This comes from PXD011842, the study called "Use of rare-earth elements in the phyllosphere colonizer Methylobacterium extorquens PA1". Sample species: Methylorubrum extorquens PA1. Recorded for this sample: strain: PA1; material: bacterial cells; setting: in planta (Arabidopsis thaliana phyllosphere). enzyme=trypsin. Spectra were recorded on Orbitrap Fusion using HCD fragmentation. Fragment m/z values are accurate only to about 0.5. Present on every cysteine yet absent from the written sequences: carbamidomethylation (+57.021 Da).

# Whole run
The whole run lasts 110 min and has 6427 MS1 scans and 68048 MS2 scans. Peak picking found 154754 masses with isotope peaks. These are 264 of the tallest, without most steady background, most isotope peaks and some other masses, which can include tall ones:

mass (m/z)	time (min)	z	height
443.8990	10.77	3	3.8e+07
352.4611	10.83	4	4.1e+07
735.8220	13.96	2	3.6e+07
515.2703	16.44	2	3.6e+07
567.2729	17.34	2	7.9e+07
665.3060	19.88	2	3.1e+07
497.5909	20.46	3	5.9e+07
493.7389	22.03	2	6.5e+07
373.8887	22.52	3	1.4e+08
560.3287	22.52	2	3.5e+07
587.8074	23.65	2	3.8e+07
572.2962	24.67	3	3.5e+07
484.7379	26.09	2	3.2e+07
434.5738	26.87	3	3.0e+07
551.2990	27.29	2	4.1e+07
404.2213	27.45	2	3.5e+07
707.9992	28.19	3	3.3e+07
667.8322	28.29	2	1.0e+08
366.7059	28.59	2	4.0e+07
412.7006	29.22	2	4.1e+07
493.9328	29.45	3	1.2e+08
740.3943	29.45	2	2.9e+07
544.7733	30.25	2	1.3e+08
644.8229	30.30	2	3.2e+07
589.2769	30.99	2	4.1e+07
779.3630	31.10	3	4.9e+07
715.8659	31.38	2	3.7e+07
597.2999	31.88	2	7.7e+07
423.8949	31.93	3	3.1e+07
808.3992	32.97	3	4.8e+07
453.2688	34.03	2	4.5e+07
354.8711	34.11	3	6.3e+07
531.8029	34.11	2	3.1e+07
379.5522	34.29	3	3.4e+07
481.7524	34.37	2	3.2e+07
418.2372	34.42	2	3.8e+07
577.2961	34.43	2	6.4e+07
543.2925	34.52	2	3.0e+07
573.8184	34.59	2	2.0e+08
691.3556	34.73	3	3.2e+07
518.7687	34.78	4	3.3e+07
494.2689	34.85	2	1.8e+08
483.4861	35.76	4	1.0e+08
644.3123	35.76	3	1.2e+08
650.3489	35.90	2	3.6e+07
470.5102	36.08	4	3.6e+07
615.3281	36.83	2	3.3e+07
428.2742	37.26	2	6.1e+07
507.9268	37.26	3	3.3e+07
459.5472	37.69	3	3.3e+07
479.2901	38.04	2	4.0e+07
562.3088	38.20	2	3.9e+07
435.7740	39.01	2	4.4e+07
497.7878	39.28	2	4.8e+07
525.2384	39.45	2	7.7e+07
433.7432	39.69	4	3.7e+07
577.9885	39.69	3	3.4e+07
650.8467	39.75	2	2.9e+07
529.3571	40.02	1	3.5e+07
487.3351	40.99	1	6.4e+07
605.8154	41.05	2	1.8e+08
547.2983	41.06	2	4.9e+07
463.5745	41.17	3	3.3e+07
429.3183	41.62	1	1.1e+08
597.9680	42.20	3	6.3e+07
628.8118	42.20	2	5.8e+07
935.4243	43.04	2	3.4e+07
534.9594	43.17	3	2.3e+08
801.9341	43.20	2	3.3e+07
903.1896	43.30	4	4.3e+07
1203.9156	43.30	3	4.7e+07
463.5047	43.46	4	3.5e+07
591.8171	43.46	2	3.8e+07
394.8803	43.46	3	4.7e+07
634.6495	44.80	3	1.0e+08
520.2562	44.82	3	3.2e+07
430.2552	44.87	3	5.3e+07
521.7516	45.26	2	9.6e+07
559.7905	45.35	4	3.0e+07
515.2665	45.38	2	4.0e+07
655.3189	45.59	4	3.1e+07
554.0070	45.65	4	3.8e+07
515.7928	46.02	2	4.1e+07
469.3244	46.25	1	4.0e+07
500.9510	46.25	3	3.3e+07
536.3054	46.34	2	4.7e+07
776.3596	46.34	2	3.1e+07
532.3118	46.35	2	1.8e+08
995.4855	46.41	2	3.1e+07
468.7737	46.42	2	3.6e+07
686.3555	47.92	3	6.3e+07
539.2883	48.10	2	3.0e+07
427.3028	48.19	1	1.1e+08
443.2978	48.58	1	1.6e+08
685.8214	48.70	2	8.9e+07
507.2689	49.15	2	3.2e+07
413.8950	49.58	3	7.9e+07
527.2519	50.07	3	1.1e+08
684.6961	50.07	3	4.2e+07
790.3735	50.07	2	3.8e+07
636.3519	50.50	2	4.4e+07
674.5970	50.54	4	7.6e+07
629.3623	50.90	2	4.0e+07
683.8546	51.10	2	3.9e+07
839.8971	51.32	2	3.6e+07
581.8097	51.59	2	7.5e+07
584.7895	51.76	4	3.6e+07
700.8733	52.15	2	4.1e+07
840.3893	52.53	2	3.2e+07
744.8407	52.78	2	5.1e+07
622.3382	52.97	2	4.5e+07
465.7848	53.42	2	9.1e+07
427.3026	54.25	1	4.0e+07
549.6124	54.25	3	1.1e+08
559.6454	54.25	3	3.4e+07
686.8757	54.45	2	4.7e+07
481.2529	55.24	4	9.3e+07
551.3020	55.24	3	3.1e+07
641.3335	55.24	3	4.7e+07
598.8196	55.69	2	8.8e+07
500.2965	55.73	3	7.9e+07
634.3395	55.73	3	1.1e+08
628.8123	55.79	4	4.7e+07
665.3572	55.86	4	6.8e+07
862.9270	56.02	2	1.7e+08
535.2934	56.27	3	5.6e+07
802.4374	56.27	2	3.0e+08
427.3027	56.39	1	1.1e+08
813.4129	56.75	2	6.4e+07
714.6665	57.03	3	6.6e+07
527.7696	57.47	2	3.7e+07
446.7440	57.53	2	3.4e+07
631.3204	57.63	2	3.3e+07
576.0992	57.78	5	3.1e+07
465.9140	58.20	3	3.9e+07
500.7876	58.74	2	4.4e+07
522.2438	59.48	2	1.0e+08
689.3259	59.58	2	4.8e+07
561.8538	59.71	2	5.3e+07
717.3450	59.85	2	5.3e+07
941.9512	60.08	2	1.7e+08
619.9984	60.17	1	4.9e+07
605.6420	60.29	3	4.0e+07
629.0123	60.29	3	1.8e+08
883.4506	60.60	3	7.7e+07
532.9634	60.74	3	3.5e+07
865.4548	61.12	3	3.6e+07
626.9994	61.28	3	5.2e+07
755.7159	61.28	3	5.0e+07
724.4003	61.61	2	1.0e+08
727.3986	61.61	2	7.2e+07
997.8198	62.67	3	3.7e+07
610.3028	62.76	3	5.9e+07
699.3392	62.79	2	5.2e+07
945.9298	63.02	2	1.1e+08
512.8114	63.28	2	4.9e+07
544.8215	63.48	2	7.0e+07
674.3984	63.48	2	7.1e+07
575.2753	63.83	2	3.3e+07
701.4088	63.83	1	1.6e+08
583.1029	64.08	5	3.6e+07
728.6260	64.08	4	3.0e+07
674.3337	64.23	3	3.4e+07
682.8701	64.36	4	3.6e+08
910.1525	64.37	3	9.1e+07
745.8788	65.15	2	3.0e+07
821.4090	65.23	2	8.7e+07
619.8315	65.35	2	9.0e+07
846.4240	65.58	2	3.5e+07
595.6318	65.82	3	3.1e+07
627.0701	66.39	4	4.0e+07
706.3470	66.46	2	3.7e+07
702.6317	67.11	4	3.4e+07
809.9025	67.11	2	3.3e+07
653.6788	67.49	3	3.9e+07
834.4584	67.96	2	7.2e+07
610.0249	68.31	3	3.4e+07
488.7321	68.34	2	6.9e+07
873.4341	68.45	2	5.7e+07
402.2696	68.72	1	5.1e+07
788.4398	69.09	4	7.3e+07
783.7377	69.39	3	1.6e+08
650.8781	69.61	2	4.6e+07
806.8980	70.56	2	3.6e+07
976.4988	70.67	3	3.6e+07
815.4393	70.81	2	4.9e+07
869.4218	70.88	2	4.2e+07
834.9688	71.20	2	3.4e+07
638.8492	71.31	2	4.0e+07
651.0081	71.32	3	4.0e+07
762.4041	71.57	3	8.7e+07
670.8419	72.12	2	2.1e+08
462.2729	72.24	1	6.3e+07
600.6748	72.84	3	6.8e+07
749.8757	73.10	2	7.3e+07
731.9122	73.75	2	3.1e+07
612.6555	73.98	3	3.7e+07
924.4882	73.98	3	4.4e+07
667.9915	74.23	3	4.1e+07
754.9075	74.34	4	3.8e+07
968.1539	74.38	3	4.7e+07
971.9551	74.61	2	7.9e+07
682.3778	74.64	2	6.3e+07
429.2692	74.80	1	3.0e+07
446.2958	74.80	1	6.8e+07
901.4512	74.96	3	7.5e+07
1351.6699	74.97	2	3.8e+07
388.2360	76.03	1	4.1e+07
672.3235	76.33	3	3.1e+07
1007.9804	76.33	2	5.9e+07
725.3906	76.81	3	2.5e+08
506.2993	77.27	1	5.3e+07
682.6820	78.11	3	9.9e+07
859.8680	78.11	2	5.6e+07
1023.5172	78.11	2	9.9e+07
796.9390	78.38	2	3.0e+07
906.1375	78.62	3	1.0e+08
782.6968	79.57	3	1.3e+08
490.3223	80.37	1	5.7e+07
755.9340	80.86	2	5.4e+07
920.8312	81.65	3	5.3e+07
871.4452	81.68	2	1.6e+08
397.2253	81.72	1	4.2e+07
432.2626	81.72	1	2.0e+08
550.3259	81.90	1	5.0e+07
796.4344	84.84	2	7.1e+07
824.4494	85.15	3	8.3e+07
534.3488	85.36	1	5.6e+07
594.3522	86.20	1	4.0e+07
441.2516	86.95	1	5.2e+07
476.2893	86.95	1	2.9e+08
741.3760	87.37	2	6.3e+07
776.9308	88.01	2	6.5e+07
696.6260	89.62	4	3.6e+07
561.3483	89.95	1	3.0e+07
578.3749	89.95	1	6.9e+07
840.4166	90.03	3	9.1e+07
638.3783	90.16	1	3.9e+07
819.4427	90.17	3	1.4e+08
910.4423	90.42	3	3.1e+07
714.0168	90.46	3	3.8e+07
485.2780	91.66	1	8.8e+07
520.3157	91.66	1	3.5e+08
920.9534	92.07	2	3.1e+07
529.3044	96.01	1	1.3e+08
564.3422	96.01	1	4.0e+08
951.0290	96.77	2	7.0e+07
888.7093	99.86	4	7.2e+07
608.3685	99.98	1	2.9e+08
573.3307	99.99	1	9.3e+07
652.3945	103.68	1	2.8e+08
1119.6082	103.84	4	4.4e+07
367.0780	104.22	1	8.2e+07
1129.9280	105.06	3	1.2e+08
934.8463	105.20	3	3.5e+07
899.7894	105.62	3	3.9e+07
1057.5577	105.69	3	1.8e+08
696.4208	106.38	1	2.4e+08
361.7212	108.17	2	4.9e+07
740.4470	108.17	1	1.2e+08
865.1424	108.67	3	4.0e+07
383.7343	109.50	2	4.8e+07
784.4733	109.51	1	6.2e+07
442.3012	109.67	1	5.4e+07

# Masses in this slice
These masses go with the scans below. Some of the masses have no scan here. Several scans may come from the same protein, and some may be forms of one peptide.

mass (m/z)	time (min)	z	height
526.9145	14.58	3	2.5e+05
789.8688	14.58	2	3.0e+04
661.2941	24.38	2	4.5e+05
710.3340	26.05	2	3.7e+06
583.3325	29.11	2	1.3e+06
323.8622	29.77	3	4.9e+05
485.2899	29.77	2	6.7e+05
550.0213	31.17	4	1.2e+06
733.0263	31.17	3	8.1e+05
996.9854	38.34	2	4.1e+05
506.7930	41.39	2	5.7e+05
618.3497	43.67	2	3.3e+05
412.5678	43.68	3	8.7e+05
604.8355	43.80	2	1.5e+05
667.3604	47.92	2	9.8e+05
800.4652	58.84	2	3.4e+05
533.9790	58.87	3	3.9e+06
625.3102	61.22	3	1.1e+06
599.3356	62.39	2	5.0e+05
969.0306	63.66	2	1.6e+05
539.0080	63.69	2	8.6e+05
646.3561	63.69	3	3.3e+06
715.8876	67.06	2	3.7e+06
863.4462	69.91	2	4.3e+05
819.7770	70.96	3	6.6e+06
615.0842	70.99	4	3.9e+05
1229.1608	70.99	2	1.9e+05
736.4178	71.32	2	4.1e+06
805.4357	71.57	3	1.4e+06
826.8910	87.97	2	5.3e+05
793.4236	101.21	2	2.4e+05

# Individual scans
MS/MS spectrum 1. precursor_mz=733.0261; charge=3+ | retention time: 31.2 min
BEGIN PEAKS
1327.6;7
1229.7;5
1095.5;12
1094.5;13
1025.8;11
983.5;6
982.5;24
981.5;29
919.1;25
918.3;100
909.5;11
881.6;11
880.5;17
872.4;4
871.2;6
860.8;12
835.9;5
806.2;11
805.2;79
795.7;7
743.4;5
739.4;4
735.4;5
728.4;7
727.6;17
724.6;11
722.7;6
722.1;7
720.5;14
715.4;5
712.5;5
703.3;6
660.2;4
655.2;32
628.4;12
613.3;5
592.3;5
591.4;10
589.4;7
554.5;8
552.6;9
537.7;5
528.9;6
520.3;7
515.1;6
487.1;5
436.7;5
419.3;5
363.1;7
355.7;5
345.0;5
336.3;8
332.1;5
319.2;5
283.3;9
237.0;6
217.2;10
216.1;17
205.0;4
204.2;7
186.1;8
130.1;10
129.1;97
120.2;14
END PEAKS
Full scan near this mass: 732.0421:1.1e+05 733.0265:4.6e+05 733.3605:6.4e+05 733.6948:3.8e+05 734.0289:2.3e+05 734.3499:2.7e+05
Rank 1: FSKPEPGKTMITCEATSQGK
Confidence: 99%
Protein: Uncharacterized protein (BK022_18665, A0A1S1NXN7, Methylorubrum extorquens)
Fragment assignments: Imm-F 120.2, y1-18 129.1, y2 204.2, y4 419.3, y5 520.3, b10^2 552.6, b5 589.4, y6 591.4, y6 M+1 592.3, y18^3 655.2, y7 720.5, b13^2 739.4, b7 743.4, y15^2 805.2, y8 880.5, y8 M+1 881.6, y17^2 918.3, y9 981.5, y19^2 1025.8, y10 1094.5, y10 M+1 1095.5

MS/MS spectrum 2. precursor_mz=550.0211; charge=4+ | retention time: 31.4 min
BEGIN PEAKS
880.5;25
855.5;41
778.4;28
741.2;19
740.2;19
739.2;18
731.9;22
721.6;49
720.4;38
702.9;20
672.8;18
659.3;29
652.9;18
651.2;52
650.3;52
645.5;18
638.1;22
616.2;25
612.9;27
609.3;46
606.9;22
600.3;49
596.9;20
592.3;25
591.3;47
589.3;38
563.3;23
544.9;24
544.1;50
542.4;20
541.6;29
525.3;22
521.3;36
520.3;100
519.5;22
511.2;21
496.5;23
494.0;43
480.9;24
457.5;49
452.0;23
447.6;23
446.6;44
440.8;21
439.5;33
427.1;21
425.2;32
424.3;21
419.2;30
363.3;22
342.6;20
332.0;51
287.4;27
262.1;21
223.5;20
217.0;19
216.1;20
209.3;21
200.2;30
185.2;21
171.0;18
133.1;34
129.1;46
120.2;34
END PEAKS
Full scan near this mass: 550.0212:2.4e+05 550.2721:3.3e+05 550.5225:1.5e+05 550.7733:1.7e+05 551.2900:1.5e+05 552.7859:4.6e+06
The same neutral mass as scan 1, at another charge and at about the same time. Recurring here: that scan's b5, y4, y5, y6, y7 and y8.
Rank 1: FSKPEPGKTMITCEATSQGK
Confidence: 99%
Protein: Uncharacterized protein (BK022_18665, A0A1S1NXN7, Methylorubrum extorquens)
Fragment assignments: Imm-F 120.2, y1-18 129.1, b3 363.3, y4 419.2, y5 520.3, y5 M+1 521.3, b5 589.3, y6 591.3, b11^2 609.3, b12^2 659.3, y7 720.4, y8 880.5

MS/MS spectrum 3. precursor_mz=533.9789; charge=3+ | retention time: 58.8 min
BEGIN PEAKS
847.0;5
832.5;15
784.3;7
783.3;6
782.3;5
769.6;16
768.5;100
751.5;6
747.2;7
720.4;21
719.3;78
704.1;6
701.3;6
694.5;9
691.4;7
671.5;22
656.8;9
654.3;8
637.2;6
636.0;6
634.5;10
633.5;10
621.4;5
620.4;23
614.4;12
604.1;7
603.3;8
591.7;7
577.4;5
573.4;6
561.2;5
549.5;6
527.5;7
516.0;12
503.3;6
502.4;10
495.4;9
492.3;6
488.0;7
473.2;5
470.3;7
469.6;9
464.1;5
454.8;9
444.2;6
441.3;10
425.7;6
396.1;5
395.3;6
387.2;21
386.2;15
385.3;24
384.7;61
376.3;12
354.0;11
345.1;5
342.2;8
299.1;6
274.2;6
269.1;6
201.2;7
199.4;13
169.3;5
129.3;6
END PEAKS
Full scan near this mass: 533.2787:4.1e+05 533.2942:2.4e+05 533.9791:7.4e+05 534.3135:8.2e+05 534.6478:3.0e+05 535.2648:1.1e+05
Rank 1: KFGSEAVIPGNIIVR
Confidence: 99%
Protein: Large ribosomal subunit protein bL27 (rpmA, A9VYM7, Methylorubrum extorquens)
Fragment assignments: y2 274.2, y7^2 384.7, y3 387.2, y8^2 441.3, b6-17 603.3, y5 614.4, b6 620.4, b6 M+1 621.4, y12^2 634.5, y6 671.5, b7 719.3, b7 M+1 720.4, y7-17 751.5, y7 768.5, y7 M+1 769.6, b8 832.5

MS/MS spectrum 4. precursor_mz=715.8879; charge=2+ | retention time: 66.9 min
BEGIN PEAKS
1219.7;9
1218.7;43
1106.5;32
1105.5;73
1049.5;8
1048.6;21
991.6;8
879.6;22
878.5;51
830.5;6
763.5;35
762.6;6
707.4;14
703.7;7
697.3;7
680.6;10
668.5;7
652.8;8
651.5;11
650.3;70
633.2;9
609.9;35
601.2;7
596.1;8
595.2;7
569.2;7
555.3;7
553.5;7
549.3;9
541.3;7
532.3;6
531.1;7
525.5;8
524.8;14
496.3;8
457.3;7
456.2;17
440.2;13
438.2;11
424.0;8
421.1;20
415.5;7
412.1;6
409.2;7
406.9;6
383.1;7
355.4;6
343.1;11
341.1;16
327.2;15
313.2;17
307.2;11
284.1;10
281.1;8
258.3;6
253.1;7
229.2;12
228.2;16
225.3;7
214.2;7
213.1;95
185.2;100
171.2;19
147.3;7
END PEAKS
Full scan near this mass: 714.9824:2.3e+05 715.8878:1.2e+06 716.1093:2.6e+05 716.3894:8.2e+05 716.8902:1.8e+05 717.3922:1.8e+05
Rank 1: LVIGGLDITQNCK
Confidence: 99%
Protein: Uncharacterized protein (BK022_18665, A0A1S1NXN7, Methylorubrum extorquens)
Fragment assignments: y1 147.3, a2 185.2, b2 213.1, y2 307.2, a4 355.4, y3 421.1, b5 440.2, y8^2 496.3, y9^2 524.8, y4-18 531.1, y4 549.3, y11^2 609.9, y5-17 633.2, y5 650.3, y5 M+1 651.5, b7 668.5, y6 763.5, y7 878.5, y7 M+1 879.6, y8 991.6, y9 1048.6, y9 M+1 1049.5, y10 1105.5, y10 M+1 1106.5, y11 1218.7, y11 M+1 1219.7

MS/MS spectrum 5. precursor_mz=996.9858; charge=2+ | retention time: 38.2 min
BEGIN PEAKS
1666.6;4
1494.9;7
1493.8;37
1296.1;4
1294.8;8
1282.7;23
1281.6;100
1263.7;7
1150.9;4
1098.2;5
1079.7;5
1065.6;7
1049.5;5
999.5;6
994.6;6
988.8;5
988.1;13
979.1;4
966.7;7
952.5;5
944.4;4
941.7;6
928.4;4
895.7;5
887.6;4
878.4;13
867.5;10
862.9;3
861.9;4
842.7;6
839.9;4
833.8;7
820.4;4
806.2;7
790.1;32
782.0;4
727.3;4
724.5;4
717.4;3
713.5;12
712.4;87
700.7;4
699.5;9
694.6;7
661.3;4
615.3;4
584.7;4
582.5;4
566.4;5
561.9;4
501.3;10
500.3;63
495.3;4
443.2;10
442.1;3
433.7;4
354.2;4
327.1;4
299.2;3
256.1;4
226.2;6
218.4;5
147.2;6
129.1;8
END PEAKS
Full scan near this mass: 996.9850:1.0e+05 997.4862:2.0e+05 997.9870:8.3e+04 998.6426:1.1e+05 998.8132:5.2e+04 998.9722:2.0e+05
Rank 1: unassigned

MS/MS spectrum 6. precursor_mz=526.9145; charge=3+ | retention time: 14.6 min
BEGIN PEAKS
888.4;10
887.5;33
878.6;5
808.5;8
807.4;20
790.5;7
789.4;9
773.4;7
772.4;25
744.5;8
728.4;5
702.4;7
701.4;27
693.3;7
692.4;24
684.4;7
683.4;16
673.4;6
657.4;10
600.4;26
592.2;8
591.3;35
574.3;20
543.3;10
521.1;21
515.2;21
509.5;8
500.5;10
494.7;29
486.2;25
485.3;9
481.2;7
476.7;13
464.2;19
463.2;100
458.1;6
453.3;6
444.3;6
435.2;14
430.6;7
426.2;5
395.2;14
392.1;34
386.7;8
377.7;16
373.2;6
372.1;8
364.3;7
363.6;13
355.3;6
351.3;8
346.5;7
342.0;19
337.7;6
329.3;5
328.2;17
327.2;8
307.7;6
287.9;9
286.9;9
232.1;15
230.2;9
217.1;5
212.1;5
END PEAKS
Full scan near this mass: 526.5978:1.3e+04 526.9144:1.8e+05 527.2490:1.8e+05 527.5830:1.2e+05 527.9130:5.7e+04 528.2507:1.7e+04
Rank 1: TRDLGGTADTQACGR
Confidence: 99%
Protein: D-malate dehydrogenase [decarboxylating] (ttuC, A0A2N9AIL6, Methylorubrum extorquens)
Fragment assignments: a2 230.2, y2 232.1, b7^2 351.3, b8-18^2 377.7, b8^2 386.7, y3 392.1, b9-18^2 435.2, b9^2 444.3, y4 463.2, y4 M+1 464.2, b10^2 494.7, parent-18^3 521.1, b5 543.3, y5-17 574.3, y5 591.3, y5 M+1 592.2, b6 600.4, b7-18 683.4, b7-18 M+1 684.4, y6 692.4, y6 M+1 693.3, b7 701.4, b7 M+1 702.4, b8 772.4, b8 M+1 773.4, y7-18 789.4, y7 807.4, y7 M+1 808.5, b9 887.5, b9 M+1 888.4

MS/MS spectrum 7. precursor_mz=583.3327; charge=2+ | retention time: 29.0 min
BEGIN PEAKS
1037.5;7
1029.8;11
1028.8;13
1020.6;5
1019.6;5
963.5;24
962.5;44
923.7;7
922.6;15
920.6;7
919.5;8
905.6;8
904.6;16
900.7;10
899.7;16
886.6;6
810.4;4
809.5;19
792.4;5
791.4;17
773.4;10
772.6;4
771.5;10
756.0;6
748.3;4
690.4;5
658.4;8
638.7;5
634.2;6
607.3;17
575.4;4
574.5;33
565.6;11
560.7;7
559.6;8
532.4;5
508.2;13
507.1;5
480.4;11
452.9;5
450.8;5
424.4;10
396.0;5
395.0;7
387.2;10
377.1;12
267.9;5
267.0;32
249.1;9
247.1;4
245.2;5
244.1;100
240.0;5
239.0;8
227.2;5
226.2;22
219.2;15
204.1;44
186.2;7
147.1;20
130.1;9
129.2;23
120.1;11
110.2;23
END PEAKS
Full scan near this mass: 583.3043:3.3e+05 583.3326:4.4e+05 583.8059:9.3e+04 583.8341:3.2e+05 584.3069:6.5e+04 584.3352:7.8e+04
Rank 1: HEQIVTTLPK
Confidence: 99%
Protein: Large ribosomal subunit protein bL17 (rplQ, A9W4R4, Methylorubrum extorquens)
Fragment assignments: y1-18 129.2, y1 147.1, y2-18 226.2, a2 239.0, y2 244.1, b2-18 249.1, b2 267.0, b3-18 377.1, b3 395.0, a4 480.4, b4 508.2, parent-18^2 574.5, b5 607.3, y6 658.4, b6-18 690.4, y7 771.5, y7 M+1 772.6, b7-18 791.4, b7 809.5, b7 M+1 810.4, y8 899.7, y8 M+1 900.7, b8-18 904.6, b8-18 M+1 905.6, b8 922.6, b8 M+1 923.7, b9 1019.6, y9 1028.8

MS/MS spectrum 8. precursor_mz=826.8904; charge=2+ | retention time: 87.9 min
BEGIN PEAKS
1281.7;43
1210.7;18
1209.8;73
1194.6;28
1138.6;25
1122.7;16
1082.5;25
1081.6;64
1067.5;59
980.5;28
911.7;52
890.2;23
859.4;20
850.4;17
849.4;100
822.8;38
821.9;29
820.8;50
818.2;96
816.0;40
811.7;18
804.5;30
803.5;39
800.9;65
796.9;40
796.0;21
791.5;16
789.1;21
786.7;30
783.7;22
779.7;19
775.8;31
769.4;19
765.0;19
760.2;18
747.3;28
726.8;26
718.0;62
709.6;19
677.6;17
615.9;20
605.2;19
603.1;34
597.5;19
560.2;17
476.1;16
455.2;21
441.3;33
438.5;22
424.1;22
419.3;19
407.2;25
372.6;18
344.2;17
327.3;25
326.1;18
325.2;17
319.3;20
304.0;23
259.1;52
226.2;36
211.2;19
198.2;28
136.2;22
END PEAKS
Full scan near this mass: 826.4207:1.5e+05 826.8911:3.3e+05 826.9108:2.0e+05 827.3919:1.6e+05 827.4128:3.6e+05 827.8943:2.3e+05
Rank 1: SNGISITMPFWDER
Confidence: 99%
Protein: D-malate dehydrogenase [decarboxylating] (ttuC, A0A2N9AIL6, Methylorubrum extorquens)
Fragment assignments: b3 259.1, a4 344.2, y3 419.3, b5-18 441.3, y4 605.2, y13^2 783.7, parent-18^2 818.2, y6 849.4, y6 M+1 850.4, y7 980.5, y8 1081.6, y8 M+1 1082.5, y9 1194.6, y10 1281.7

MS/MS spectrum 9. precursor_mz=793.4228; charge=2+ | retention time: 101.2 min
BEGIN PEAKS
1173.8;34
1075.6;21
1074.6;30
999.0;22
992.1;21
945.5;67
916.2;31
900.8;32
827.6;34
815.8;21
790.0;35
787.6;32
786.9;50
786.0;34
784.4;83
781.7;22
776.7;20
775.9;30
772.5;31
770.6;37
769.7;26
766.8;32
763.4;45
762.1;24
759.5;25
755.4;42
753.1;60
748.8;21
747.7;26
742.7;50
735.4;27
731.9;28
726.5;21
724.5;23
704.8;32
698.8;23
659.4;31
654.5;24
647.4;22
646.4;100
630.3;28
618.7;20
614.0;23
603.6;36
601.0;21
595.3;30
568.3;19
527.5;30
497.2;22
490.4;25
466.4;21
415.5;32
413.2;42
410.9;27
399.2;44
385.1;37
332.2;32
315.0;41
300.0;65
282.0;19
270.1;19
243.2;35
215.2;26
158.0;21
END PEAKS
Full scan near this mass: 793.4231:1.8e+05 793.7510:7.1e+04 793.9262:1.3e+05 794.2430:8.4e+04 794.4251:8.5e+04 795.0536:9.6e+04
Rank 1: LEGLVEWLGAWQGK
Confidence: 99%
Protein: Nicotinate-nucleotide--dimethylbenzimidazole phosphoribosyltransferase (cobU, A0A2N9AX16, Methylorubrum extorquens)
Fragment assignments: a2 215.2, b2 243.2, b3-18 282.0, b3 300.0, y3 332.2, b4 413.2, y6 646.4, y6 M+1 647.4, y7 759.5, parent-18^2 784.4, b7 827.6, y8 945.5, y9 1074.6, y9 M+1 1075.6, y10 1173.8

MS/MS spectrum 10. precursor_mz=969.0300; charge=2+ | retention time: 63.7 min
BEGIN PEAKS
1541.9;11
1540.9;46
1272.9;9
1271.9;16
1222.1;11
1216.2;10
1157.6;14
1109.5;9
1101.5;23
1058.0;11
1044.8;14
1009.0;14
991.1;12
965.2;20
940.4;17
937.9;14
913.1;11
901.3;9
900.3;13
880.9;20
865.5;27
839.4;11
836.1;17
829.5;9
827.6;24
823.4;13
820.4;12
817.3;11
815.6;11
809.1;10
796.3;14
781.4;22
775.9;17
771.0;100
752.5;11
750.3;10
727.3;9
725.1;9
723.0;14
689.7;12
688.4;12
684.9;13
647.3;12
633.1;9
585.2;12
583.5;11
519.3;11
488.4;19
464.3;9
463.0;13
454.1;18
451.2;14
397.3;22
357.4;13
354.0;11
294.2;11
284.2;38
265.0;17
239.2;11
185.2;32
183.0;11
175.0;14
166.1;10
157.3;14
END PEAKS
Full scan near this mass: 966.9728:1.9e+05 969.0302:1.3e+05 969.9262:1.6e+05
Rank 1: IAVIPGDGIGKEVMPEGVR
Confidence: 99%
Protein: D-malate dehydrogenase [decarboxylating] (ttuC, A0A2N9AIL6, Methylorubrum extorquens)
Fragment assignments: y1 175.0, b2 185.2, b3 284.2, b4 397.3, y6 688.4, y15^2 771.0, y16^2 827.6, y10 1101.5, y15 1540.9, y15 M+1 1541.9

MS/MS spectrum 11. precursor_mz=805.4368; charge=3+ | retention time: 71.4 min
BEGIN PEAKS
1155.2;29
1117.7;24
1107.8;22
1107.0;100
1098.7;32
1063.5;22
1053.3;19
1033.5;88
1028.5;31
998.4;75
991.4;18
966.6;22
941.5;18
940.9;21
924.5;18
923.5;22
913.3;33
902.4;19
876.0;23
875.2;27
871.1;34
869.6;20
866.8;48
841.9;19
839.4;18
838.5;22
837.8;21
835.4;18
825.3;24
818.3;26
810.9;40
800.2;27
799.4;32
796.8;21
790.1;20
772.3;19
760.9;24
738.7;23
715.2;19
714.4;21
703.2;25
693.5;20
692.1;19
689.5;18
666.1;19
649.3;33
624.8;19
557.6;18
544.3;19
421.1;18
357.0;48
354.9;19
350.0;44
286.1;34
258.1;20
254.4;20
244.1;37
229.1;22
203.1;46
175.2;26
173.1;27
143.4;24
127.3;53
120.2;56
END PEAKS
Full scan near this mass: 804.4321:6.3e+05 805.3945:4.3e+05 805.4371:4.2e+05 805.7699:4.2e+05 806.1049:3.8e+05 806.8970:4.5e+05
Rank 1: AMFANMSAALIKHEQIVTTLPK
Confidence: 90%
Protein: Large ribosomal subunit protein bL17 (rplQ, A9W4R4, Methylorubrum extorquens)
Fragment assignments: Imm-F 120.2, b2 203.1, y2 244.1, b3 350.0, y3 357.0, b4 421.1, b6 666.1, y13^2 760.9, parent-18^3 799.4, y16^2 875.2, y17^2 940.9, b10-17 991.4, y9 1028.5, y19^2 1033.5, y20^2 1107.0

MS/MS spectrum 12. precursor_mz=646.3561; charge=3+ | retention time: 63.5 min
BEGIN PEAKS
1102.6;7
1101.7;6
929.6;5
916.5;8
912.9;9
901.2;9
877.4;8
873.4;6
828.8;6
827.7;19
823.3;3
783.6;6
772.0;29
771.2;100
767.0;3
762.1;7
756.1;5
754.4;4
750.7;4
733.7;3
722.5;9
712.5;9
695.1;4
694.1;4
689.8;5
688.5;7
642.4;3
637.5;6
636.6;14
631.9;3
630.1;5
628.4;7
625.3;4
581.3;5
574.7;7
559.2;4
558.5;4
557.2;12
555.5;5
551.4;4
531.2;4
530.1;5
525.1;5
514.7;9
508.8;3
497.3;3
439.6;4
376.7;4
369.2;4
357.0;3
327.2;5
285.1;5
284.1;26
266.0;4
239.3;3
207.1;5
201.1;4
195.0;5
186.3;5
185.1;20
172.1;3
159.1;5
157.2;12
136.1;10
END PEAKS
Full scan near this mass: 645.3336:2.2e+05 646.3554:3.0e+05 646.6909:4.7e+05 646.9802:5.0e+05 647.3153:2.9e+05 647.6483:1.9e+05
Same neutral mass as scan 10, at another charge and at about the same time. The peaks in common include scan 10's b2, b3, y6, y10, y15^2 and y16^2.
Rank 1: IAVIPGDGIGKEVMPEGVR
Confidence: 99%
Protein: D-malate dehydrogenase [decarboxylating] (ttuC, A0A2N9AIL6, Methylorubrum extorquens)
Fragment assignments: a2 or y1-18 157.2, b2 185.1, b3 284.1, y15^3 or y9-17^2 514.7, y5 557.2, y12^2 636.6, y6 688.5, y13^2 694.1, y14^2 722.5, y15^2 771.2, y16^2 827.7, y17^2 877.4, y18^2 912.9, y8 916.5, y10 1101.7

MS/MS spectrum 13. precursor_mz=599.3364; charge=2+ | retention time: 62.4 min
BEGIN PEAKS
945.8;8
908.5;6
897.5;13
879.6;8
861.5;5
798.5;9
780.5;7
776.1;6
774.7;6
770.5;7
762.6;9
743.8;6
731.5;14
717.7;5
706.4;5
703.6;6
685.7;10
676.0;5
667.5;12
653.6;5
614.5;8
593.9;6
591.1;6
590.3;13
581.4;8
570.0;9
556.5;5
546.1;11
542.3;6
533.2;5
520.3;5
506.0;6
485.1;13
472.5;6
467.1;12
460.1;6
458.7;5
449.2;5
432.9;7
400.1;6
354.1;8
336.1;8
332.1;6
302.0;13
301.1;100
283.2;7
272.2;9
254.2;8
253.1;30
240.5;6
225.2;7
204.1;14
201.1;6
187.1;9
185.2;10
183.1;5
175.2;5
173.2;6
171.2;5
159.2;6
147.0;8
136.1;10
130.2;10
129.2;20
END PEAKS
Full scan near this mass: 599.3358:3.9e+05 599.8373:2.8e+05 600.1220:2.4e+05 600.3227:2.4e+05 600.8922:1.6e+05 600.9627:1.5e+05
Rank 1: DHTLFALVPGK
Confidence: 99%
Protein: Large ribosomal subunit protein bL27 (rpmA, A9VYM7, Methylorubrum extorquens)
Fragment assignments: y1-18 129.2, y1 147.0, y2-17 187.1, y2 204.1, a2 225.2, b2 253.1, y3-18 283.2, y3 301.1, b3-18 336.1, b3 354.1, b4-18 449.2, b4 467.1, parent-18^2 590.3, b5 614.5, b6-18 667.5, y7 731.5, b7-18 780.5, b7 798.5, b8-18 879.6, b8 897.5

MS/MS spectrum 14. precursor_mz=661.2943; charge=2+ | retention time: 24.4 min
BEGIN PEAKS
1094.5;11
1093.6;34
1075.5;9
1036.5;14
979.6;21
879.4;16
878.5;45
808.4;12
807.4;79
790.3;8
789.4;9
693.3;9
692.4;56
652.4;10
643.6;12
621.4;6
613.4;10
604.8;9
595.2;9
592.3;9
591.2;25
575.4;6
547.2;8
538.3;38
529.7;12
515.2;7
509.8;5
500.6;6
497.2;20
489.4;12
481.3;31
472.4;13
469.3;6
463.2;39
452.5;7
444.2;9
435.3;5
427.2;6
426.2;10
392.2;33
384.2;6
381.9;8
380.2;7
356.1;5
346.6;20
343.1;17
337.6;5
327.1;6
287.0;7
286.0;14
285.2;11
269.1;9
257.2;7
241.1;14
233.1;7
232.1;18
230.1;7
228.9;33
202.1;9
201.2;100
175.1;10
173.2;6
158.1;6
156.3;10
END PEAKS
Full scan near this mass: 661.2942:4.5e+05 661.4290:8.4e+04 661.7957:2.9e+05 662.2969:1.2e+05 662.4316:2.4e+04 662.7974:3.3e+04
Relative to scan 6, this peptide measures about 257.15 Da lighter. Recurring here: that scan's y2, y3, y4, y5, y6 and y7. Moved by the same mass: that scan's b5 to 286.0 (b3 here), b6 to 343.1 (b4 here), b7 to 444.2 (b5 here), b8 to 515.2 (b6 here).
Rank 1: DLGGTADTQACGR
Confidence: 99%
Protein: D-malate dehydrogenase [decarboxylating] (ttuC, A0A2N9AIL6, Methylorubrum extorquens)
Fragment assignments: y1-17 158.1, y1 175.1, a2 201.2, b2 228.9, y2 232.1, b3 286.0, b4 343.1, y6^2 346.6, y3 392.2, b5-18 426.2, b5 444.2, y4 463.2, b6-18 497.2, y10-18^2 509.8, b6 515.2, y11^2 547.2, y5 591.2, y5 M+1 592.3, parent-18^2 652.4, y6 692.4, y6 M+1 693.3, y7-18 789.4, y7 807.4, y7 M+1 808.4, y8 878.5, y8 M+1 879.4, y9 979.6, y10 1036.5, y11-18 1075.5, y11 1093.6, y11 M+1 1094.5

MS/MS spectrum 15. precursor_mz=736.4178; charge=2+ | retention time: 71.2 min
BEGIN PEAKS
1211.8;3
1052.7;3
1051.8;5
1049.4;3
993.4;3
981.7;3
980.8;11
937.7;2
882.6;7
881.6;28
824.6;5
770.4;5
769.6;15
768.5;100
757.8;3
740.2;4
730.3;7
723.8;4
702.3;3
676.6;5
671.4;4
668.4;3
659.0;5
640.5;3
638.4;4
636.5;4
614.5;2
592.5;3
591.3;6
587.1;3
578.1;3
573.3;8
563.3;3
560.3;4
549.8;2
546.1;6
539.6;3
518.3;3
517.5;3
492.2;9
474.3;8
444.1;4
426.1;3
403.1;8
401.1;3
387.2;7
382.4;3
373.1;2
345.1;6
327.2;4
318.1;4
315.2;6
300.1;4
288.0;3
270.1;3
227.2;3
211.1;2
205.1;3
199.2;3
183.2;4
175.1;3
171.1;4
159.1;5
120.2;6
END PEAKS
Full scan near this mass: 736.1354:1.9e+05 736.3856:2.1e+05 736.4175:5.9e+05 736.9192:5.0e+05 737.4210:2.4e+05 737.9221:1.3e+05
Compared with scan 3, the neutral mass is about 128.09 Da lighter. Recurring here: scan 3's y3, y5, y6 and y7. Shifted by that mass: scan 3's b6 to 492.2 (b5 here), b7 to 591.3 (b6 here).
Rank 1: FGSEAVIPGNIIVR
Confidence: 99%
Protein: Large ribosomal subunit protein bL27 (rpmA, A9VYM7, Methylorubrum extorquens)
Fragment assignments: y1 175.1, b2 205.1, y3 387.2, b4-18 403.1, b5-18 474.3, b5 492.2, a6 563.3, b6-18 573.3, b6 591.3, y5 614.5, y6 671.4, y7 768.5, y7 M+1 769.6, y8 881.6, y8 M+1 882.6, y9 980.8, y9 M+1 981.7, y10 1051.8, y10 M+1 1052.7

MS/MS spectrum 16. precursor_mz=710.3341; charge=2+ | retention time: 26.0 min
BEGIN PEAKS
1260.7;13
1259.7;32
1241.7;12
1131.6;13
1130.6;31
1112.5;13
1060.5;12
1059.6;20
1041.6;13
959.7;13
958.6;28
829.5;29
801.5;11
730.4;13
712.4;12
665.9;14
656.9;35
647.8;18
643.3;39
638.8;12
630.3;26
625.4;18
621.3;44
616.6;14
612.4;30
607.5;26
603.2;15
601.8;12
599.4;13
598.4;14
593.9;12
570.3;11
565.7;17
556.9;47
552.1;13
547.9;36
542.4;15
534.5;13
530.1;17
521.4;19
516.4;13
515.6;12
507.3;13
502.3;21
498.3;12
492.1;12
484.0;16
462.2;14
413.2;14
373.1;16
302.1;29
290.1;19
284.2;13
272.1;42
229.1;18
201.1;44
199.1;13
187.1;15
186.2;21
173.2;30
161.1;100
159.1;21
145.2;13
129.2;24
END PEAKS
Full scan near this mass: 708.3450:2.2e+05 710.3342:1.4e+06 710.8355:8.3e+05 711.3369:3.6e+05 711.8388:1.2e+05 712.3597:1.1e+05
Rank 1: GKDSGPTSVETAEAA
Confidence: 99%
Protein: Large ribosomal subunit protein bL17 (rplQ, A9W4R4, Methylorubrum extorquens)
Fragment assignments: y2 161.1, b2 186.2, b3-17 284.2, y3 290.1, y5 462.2, b6 542.4, b7-18 625.4, b7 643.3, b14^2 665.9, b8-18 712.4, b8 730.4, a9 801.5, b9 829.5, b10 958.6, b10 M+1 959.7, b11-18 1041.6, b11 1059.6, b11 M+1 1060.5, b12 1130.6, b12 M+1 1131.6, b13-18 1241.7, b13 1259.7, b13 M+1 1260.7

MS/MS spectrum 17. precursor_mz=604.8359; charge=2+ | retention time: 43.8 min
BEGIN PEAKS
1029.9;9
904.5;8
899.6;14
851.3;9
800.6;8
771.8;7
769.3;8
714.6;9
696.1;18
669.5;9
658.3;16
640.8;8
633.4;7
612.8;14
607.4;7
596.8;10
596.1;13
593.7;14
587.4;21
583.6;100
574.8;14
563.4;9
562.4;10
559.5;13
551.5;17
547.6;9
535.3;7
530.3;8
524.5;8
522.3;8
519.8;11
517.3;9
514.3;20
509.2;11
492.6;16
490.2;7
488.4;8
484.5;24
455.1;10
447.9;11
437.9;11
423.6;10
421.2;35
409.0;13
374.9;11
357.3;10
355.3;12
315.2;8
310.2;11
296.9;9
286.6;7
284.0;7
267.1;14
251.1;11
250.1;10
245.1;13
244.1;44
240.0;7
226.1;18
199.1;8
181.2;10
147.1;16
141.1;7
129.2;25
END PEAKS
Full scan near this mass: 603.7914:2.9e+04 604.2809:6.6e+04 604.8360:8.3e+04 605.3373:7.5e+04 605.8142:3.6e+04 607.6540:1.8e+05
Compared with scan 7, the neutral mass is about 43.01 Da heavier. Shared peaks include that scan's y1, y2, y6 and y8. Moved by the same mass: scan 7's b2 to 310.2, b4 to 551.5.
Rank 1: [+43.0058]-HEQIVTTLPK
Confidence: 90%
Protein: Large ribosomal subunit protein bL17 (rplQ, A9W4R4, Methylorubrum extorquens)
Fragment assignments: y1-18 129.2, y1 147.1, b1 181.2, y2-18 226.1, y2 244.1, b2 310.2, y3 357.3, b3-17 421.2, b4 551.5, y5 559.5, parent-18^2 596.1, b5-17 633.4, y6 658.3, y8 899.6

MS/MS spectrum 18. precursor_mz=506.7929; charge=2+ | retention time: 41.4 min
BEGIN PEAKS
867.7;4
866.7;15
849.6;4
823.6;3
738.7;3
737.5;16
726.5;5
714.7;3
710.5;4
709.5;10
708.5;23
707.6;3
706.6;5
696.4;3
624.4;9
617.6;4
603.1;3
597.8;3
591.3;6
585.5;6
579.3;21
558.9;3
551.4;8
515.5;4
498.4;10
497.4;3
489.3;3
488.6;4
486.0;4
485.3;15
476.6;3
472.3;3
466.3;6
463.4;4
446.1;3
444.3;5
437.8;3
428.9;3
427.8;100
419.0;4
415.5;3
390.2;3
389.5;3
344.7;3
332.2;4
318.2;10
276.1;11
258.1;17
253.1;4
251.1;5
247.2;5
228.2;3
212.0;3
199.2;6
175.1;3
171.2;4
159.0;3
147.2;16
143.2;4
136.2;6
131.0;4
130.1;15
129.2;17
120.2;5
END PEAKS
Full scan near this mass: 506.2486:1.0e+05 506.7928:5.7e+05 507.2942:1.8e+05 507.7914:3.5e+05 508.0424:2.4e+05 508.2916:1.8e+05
Rank 1: [+43.0058]-DLRPVIEK
Confidence: 85%
Protein: Large ribosomal subunit protein bL17 (rplQ, A9W4R4, Methylorubrum extorquens)
Fragment assignments: y1-18 129.2, y1 147.2, b1 159.0, y2-18 258.1, y2 276.1, y7^2 427.8, y5 585.5, b5 624.4, b6 737.5, b7-17 849.6, b7 866.7, b7 M+1 867.7

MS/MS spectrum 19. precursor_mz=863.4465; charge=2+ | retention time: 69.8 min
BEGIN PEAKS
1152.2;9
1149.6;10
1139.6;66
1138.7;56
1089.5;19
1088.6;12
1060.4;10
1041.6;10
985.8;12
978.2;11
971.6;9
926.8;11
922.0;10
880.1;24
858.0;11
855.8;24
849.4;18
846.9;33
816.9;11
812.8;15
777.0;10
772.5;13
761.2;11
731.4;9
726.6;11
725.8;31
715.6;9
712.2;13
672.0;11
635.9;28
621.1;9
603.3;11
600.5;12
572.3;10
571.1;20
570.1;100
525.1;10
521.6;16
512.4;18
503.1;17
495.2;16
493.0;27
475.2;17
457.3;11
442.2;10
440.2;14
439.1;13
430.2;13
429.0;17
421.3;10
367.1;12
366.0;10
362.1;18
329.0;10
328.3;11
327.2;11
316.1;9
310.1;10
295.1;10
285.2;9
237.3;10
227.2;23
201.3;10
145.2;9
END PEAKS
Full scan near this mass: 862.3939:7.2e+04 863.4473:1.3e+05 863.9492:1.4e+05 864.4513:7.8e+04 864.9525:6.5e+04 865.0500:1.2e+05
Rank 1: LLTEMPGPDGDAVAAIR
Confidence: 99%
Protein: Nicotinate-nucleotide--dimethylbenzimidazole phosphoribosyltransferase (cobU, A0A2N9AX16, Methylorubrum extorquens)
Fragment assignments: b2 227.2, b3-18 310.1, b4 457.3, y10^2 493.0, y5-17 or y11-18^2 512.4, y12^2 570.1, y6 600.5, y7 715.6, y8 772.5, y11 1041.6, y12 1138.7

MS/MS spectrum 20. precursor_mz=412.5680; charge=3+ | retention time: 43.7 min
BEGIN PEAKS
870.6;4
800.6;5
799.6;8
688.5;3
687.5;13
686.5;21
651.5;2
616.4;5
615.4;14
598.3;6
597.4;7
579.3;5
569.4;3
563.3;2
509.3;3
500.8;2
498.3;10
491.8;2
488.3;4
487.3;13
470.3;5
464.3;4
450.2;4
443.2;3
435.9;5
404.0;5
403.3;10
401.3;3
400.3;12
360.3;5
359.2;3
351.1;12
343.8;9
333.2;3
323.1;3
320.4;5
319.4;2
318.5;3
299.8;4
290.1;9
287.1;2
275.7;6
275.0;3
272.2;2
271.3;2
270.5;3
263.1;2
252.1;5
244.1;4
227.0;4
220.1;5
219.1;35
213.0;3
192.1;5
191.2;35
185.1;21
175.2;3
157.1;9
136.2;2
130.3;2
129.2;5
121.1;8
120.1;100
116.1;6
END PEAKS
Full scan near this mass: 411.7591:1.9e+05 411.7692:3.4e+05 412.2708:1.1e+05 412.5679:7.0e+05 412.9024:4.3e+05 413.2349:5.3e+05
Rank 1: FAFALAQSRPK
Confidence: 99%
Protein: D-malate dehydrogenase [decarboxylating] (ttuC, A0A2N9AIL6, Methylorubrum extorquens)
Fragment assignments: Imm-F 120.1, a2 191.2, b2 219.1, y2 244.1, b5^2 275.7, y6^2 343.8, y3 400.3, y3 M+1 401.3, y8^2 435.9, y4-17 470.3, y4 487.3, y4 M+1 488.3, y9^2 509.3, y5 615.4, y5 M+1 616.4, y6 686.5, y6 M+1 687.5, y7 799.6, y7 M+1 800.6, y8 870.6

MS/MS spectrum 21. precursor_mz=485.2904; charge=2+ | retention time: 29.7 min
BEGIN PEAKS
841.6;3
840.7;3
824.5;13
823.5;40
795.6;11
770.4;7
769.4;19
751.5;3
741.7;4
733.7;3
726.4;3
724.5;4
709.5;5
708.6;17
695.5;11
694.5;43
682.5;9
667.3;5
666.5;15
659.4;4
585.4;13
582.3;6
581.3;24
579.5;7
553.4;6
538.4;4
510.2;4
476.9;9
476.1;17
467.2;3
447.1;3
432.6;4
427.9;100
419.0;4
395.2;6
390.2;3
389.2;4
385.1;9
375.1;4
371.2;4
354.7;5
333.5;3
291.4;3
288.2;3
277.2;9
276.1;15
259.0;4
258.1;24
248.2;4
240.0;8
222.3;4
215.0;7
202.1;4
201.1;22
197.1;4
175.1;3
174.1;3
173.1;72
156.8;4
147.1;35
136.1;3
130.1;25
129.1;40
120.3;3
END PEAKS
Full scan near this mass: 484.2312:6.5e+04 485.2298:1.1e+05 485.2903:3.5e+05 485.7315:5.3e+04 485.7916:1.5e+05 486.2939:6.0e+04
Relative to scan 18, the neutral mass is about 43.00 Da lighter. Shared peaks include scan 18's y1, y2, y5 and y7^2. Moved by the same mass: scan 18's b5 to 581.3, b6 to 694.5, b7 to 823.5.
Rank 1: DLRPVIEK
Confidence: 98%
Protein: Large ribosomal subunit protein bL17 (rplQ, A9W4R4, Methylorubrum extorquens)
Fragment assignments: y1-18 129.1, y1 147.1, a2 201.1, y2-18 258.1, y2 276.1, b3 385.1, y3 389.2, y7^2 427.9, parent-18^2 476.1, a5 553.4, b5 581.3, b5 M+1 582.3, y5 585.4, b6 694.5, b6 M+1 695.5, b7 823.5, b7 M+1 824.5

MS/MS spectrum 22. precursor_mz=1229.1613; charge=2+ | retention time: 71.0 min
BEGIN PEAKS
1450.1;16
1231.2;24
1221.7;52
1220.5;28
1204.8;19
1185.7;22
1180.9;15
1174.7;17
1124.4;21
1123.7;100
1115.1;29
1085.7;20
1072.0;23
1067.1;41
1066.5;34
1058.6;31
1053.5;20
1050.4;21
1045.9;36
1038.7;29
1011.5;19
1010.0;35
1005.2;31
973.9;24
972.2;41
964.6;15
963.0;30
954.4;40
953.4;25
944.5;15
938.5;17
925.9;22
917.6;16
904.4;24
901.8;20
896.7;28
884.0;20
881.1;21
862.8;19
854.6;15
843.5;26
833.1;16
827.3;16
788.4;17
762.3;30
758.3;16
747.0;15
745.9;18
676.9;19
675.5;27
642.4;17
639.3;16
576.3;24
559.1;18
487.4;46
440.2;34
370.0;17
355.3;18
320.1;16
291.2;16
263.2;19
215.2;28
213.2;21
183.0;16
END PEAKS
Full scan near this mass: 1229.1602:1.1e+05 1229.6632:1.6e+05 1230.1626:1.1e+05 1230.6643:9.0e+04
Against scan 4, the neutral mass is about 1026.55 Da heavier. The peaks in common include that scan's b2 and b5. Shifted by that mass, divided by the ion's charge: that scan's y8^2 to 1010.0 (y17^2 here).
Rank 1: LVIGGLDITQNCKEQLVNTVSR
Confidence: 90%
Protein: Uncharacterized protein (BK022_18665, A0A1S1NXN7, Methylorubrum extorquens)
Fragment assignments: b2 213.2, a4 355.3, b5 440.2, y5 576.3, y6 675.5, y7 or y13^2 788.4, a9 854.6, y16^2 953.4, y17^2 1010.0, y9 1045.9, y19^2 1066.5, parent-18^2 1220.5

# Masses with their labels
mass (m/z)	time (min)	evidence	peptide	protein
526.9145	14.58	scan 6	TRDLGGTADTQACGR	ttuC
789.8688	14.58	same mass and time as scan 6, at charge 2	TRDLGGTADTQACGR	ttuC
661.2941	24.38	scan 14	DLGGTADTQACGR	ttuC
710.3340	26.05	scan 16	GKDSGPTSVETAEAA	rplQ
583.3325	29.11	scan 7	HEQIVTTLPK	rplQ
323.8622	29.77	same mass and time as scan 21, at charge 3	DLRPVIEK	rplQ
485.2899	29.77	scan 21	DLRPVIEK	rplQ
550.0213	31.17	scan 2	FSKPEPGKTMITCEATSQGK	Uncharacterized protein (A0A1S1NXN7)
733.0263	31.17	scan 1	FSKPEPGKTMITCEATSQGK	Uncharacterized protein (A0A1S1NXN7)
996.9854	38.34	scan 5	unknown	-
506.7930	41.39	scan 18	[+43.0058]-DLRPVIEK	rplQ
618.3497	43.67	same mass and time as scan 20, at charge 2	FAFALAQSRPK	ttuC
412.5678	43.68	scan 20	FAFALAQSRPK	ttuC
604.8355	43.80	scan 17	[+43.0058]-HEQIVTTLPK	rplQ
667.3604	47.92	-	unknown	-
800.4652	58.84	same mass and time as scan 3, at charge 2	KFGSEAVIPGNIIVR	rpmA
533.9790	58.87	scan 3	KFGSEAVIPGNIIVR	rpmA
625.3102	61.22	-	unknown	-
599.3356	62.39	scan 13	DHTLFALVPGK	rpmA
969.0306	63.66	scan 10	IAVIPGDGIGKEVMPEGVR	ttuC
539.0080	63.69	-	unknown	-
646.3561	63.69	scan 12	IAVIPGDGIGKEVMPEGVR	ttuC
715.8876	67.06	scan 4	LVIGGLDITQNCK	Uncharacterized protein (A0A1S1NXN7)
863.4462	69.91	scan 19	LLTEMPGPDGDAVAAIR	cobU
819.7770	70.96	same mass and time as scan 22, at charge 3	LVIGGLDITQNCKEQLVNTVSR	Uncharacterized protein (A0A1S1NXN7)
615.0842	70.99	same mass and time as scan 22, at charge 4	LVIGGLDITQNCKEQLVNTVSR	Uncharacterized protein (A0A1S1NXN7)
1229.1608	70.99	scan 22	LVIGGLDITQNCKEQLVNTVSR	Uncharacterized protein (A0A1S1NXN7)
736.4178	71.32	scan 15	FGSEAVIPGNIIVR	rpmA
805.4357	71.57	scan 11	AMFANMSAALIKHEQIVTTLPK	rplQ
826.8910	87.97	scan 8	SNGISITMPFWDER	ttuC
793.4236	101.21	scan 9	LEGLVEWLGAWQGK	cobU

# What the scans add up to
- Scans 1, 2, 4 and 22: 3 peptides of Uncharacterized protein (BK022_18665, A0A1S1NXN7, Methylorubrum extorquens). These scans cover residues 38-59 and 121-140 of its 175 residues.
- Scans 3, 13 and 15: 3 peptides of Large ribosomal subunit protein bL27 (rpmA, A9VYM7, Methylorubrum extorquens). These scans cover residues 25-39 and 56-66 of its 88 residues.
- Scans 6, 8, 10, 12, 14 and 20: 5 peptides of D-malate dehydrogenase [decarboxylating] (ttuC, A0A2N9AIL6, Methylorubrum extorquens). These scans cover residues 10-28, 176-186, 195-208 and 338-352 of its 359 residues.
- Scans 7, 11, 16, 17, 18 and 21: 4 peptides of Large ribosomal subunit protein bL17 (rplQ, A9W4R4, Methylorubrum extorquens). These scans cover residues 19-40, 43-50 and 124-138 of its 138 residues.
- Scans 9 and 19: 2 peptides of Nicotinate-nucleotide--dimethylbenzimidazole phosphoribosyltransferase (cobU, A0A2N9AX16, Methylorubrum extorquens). These scans cover residues 18-34 and 50-63 of its 345 residues.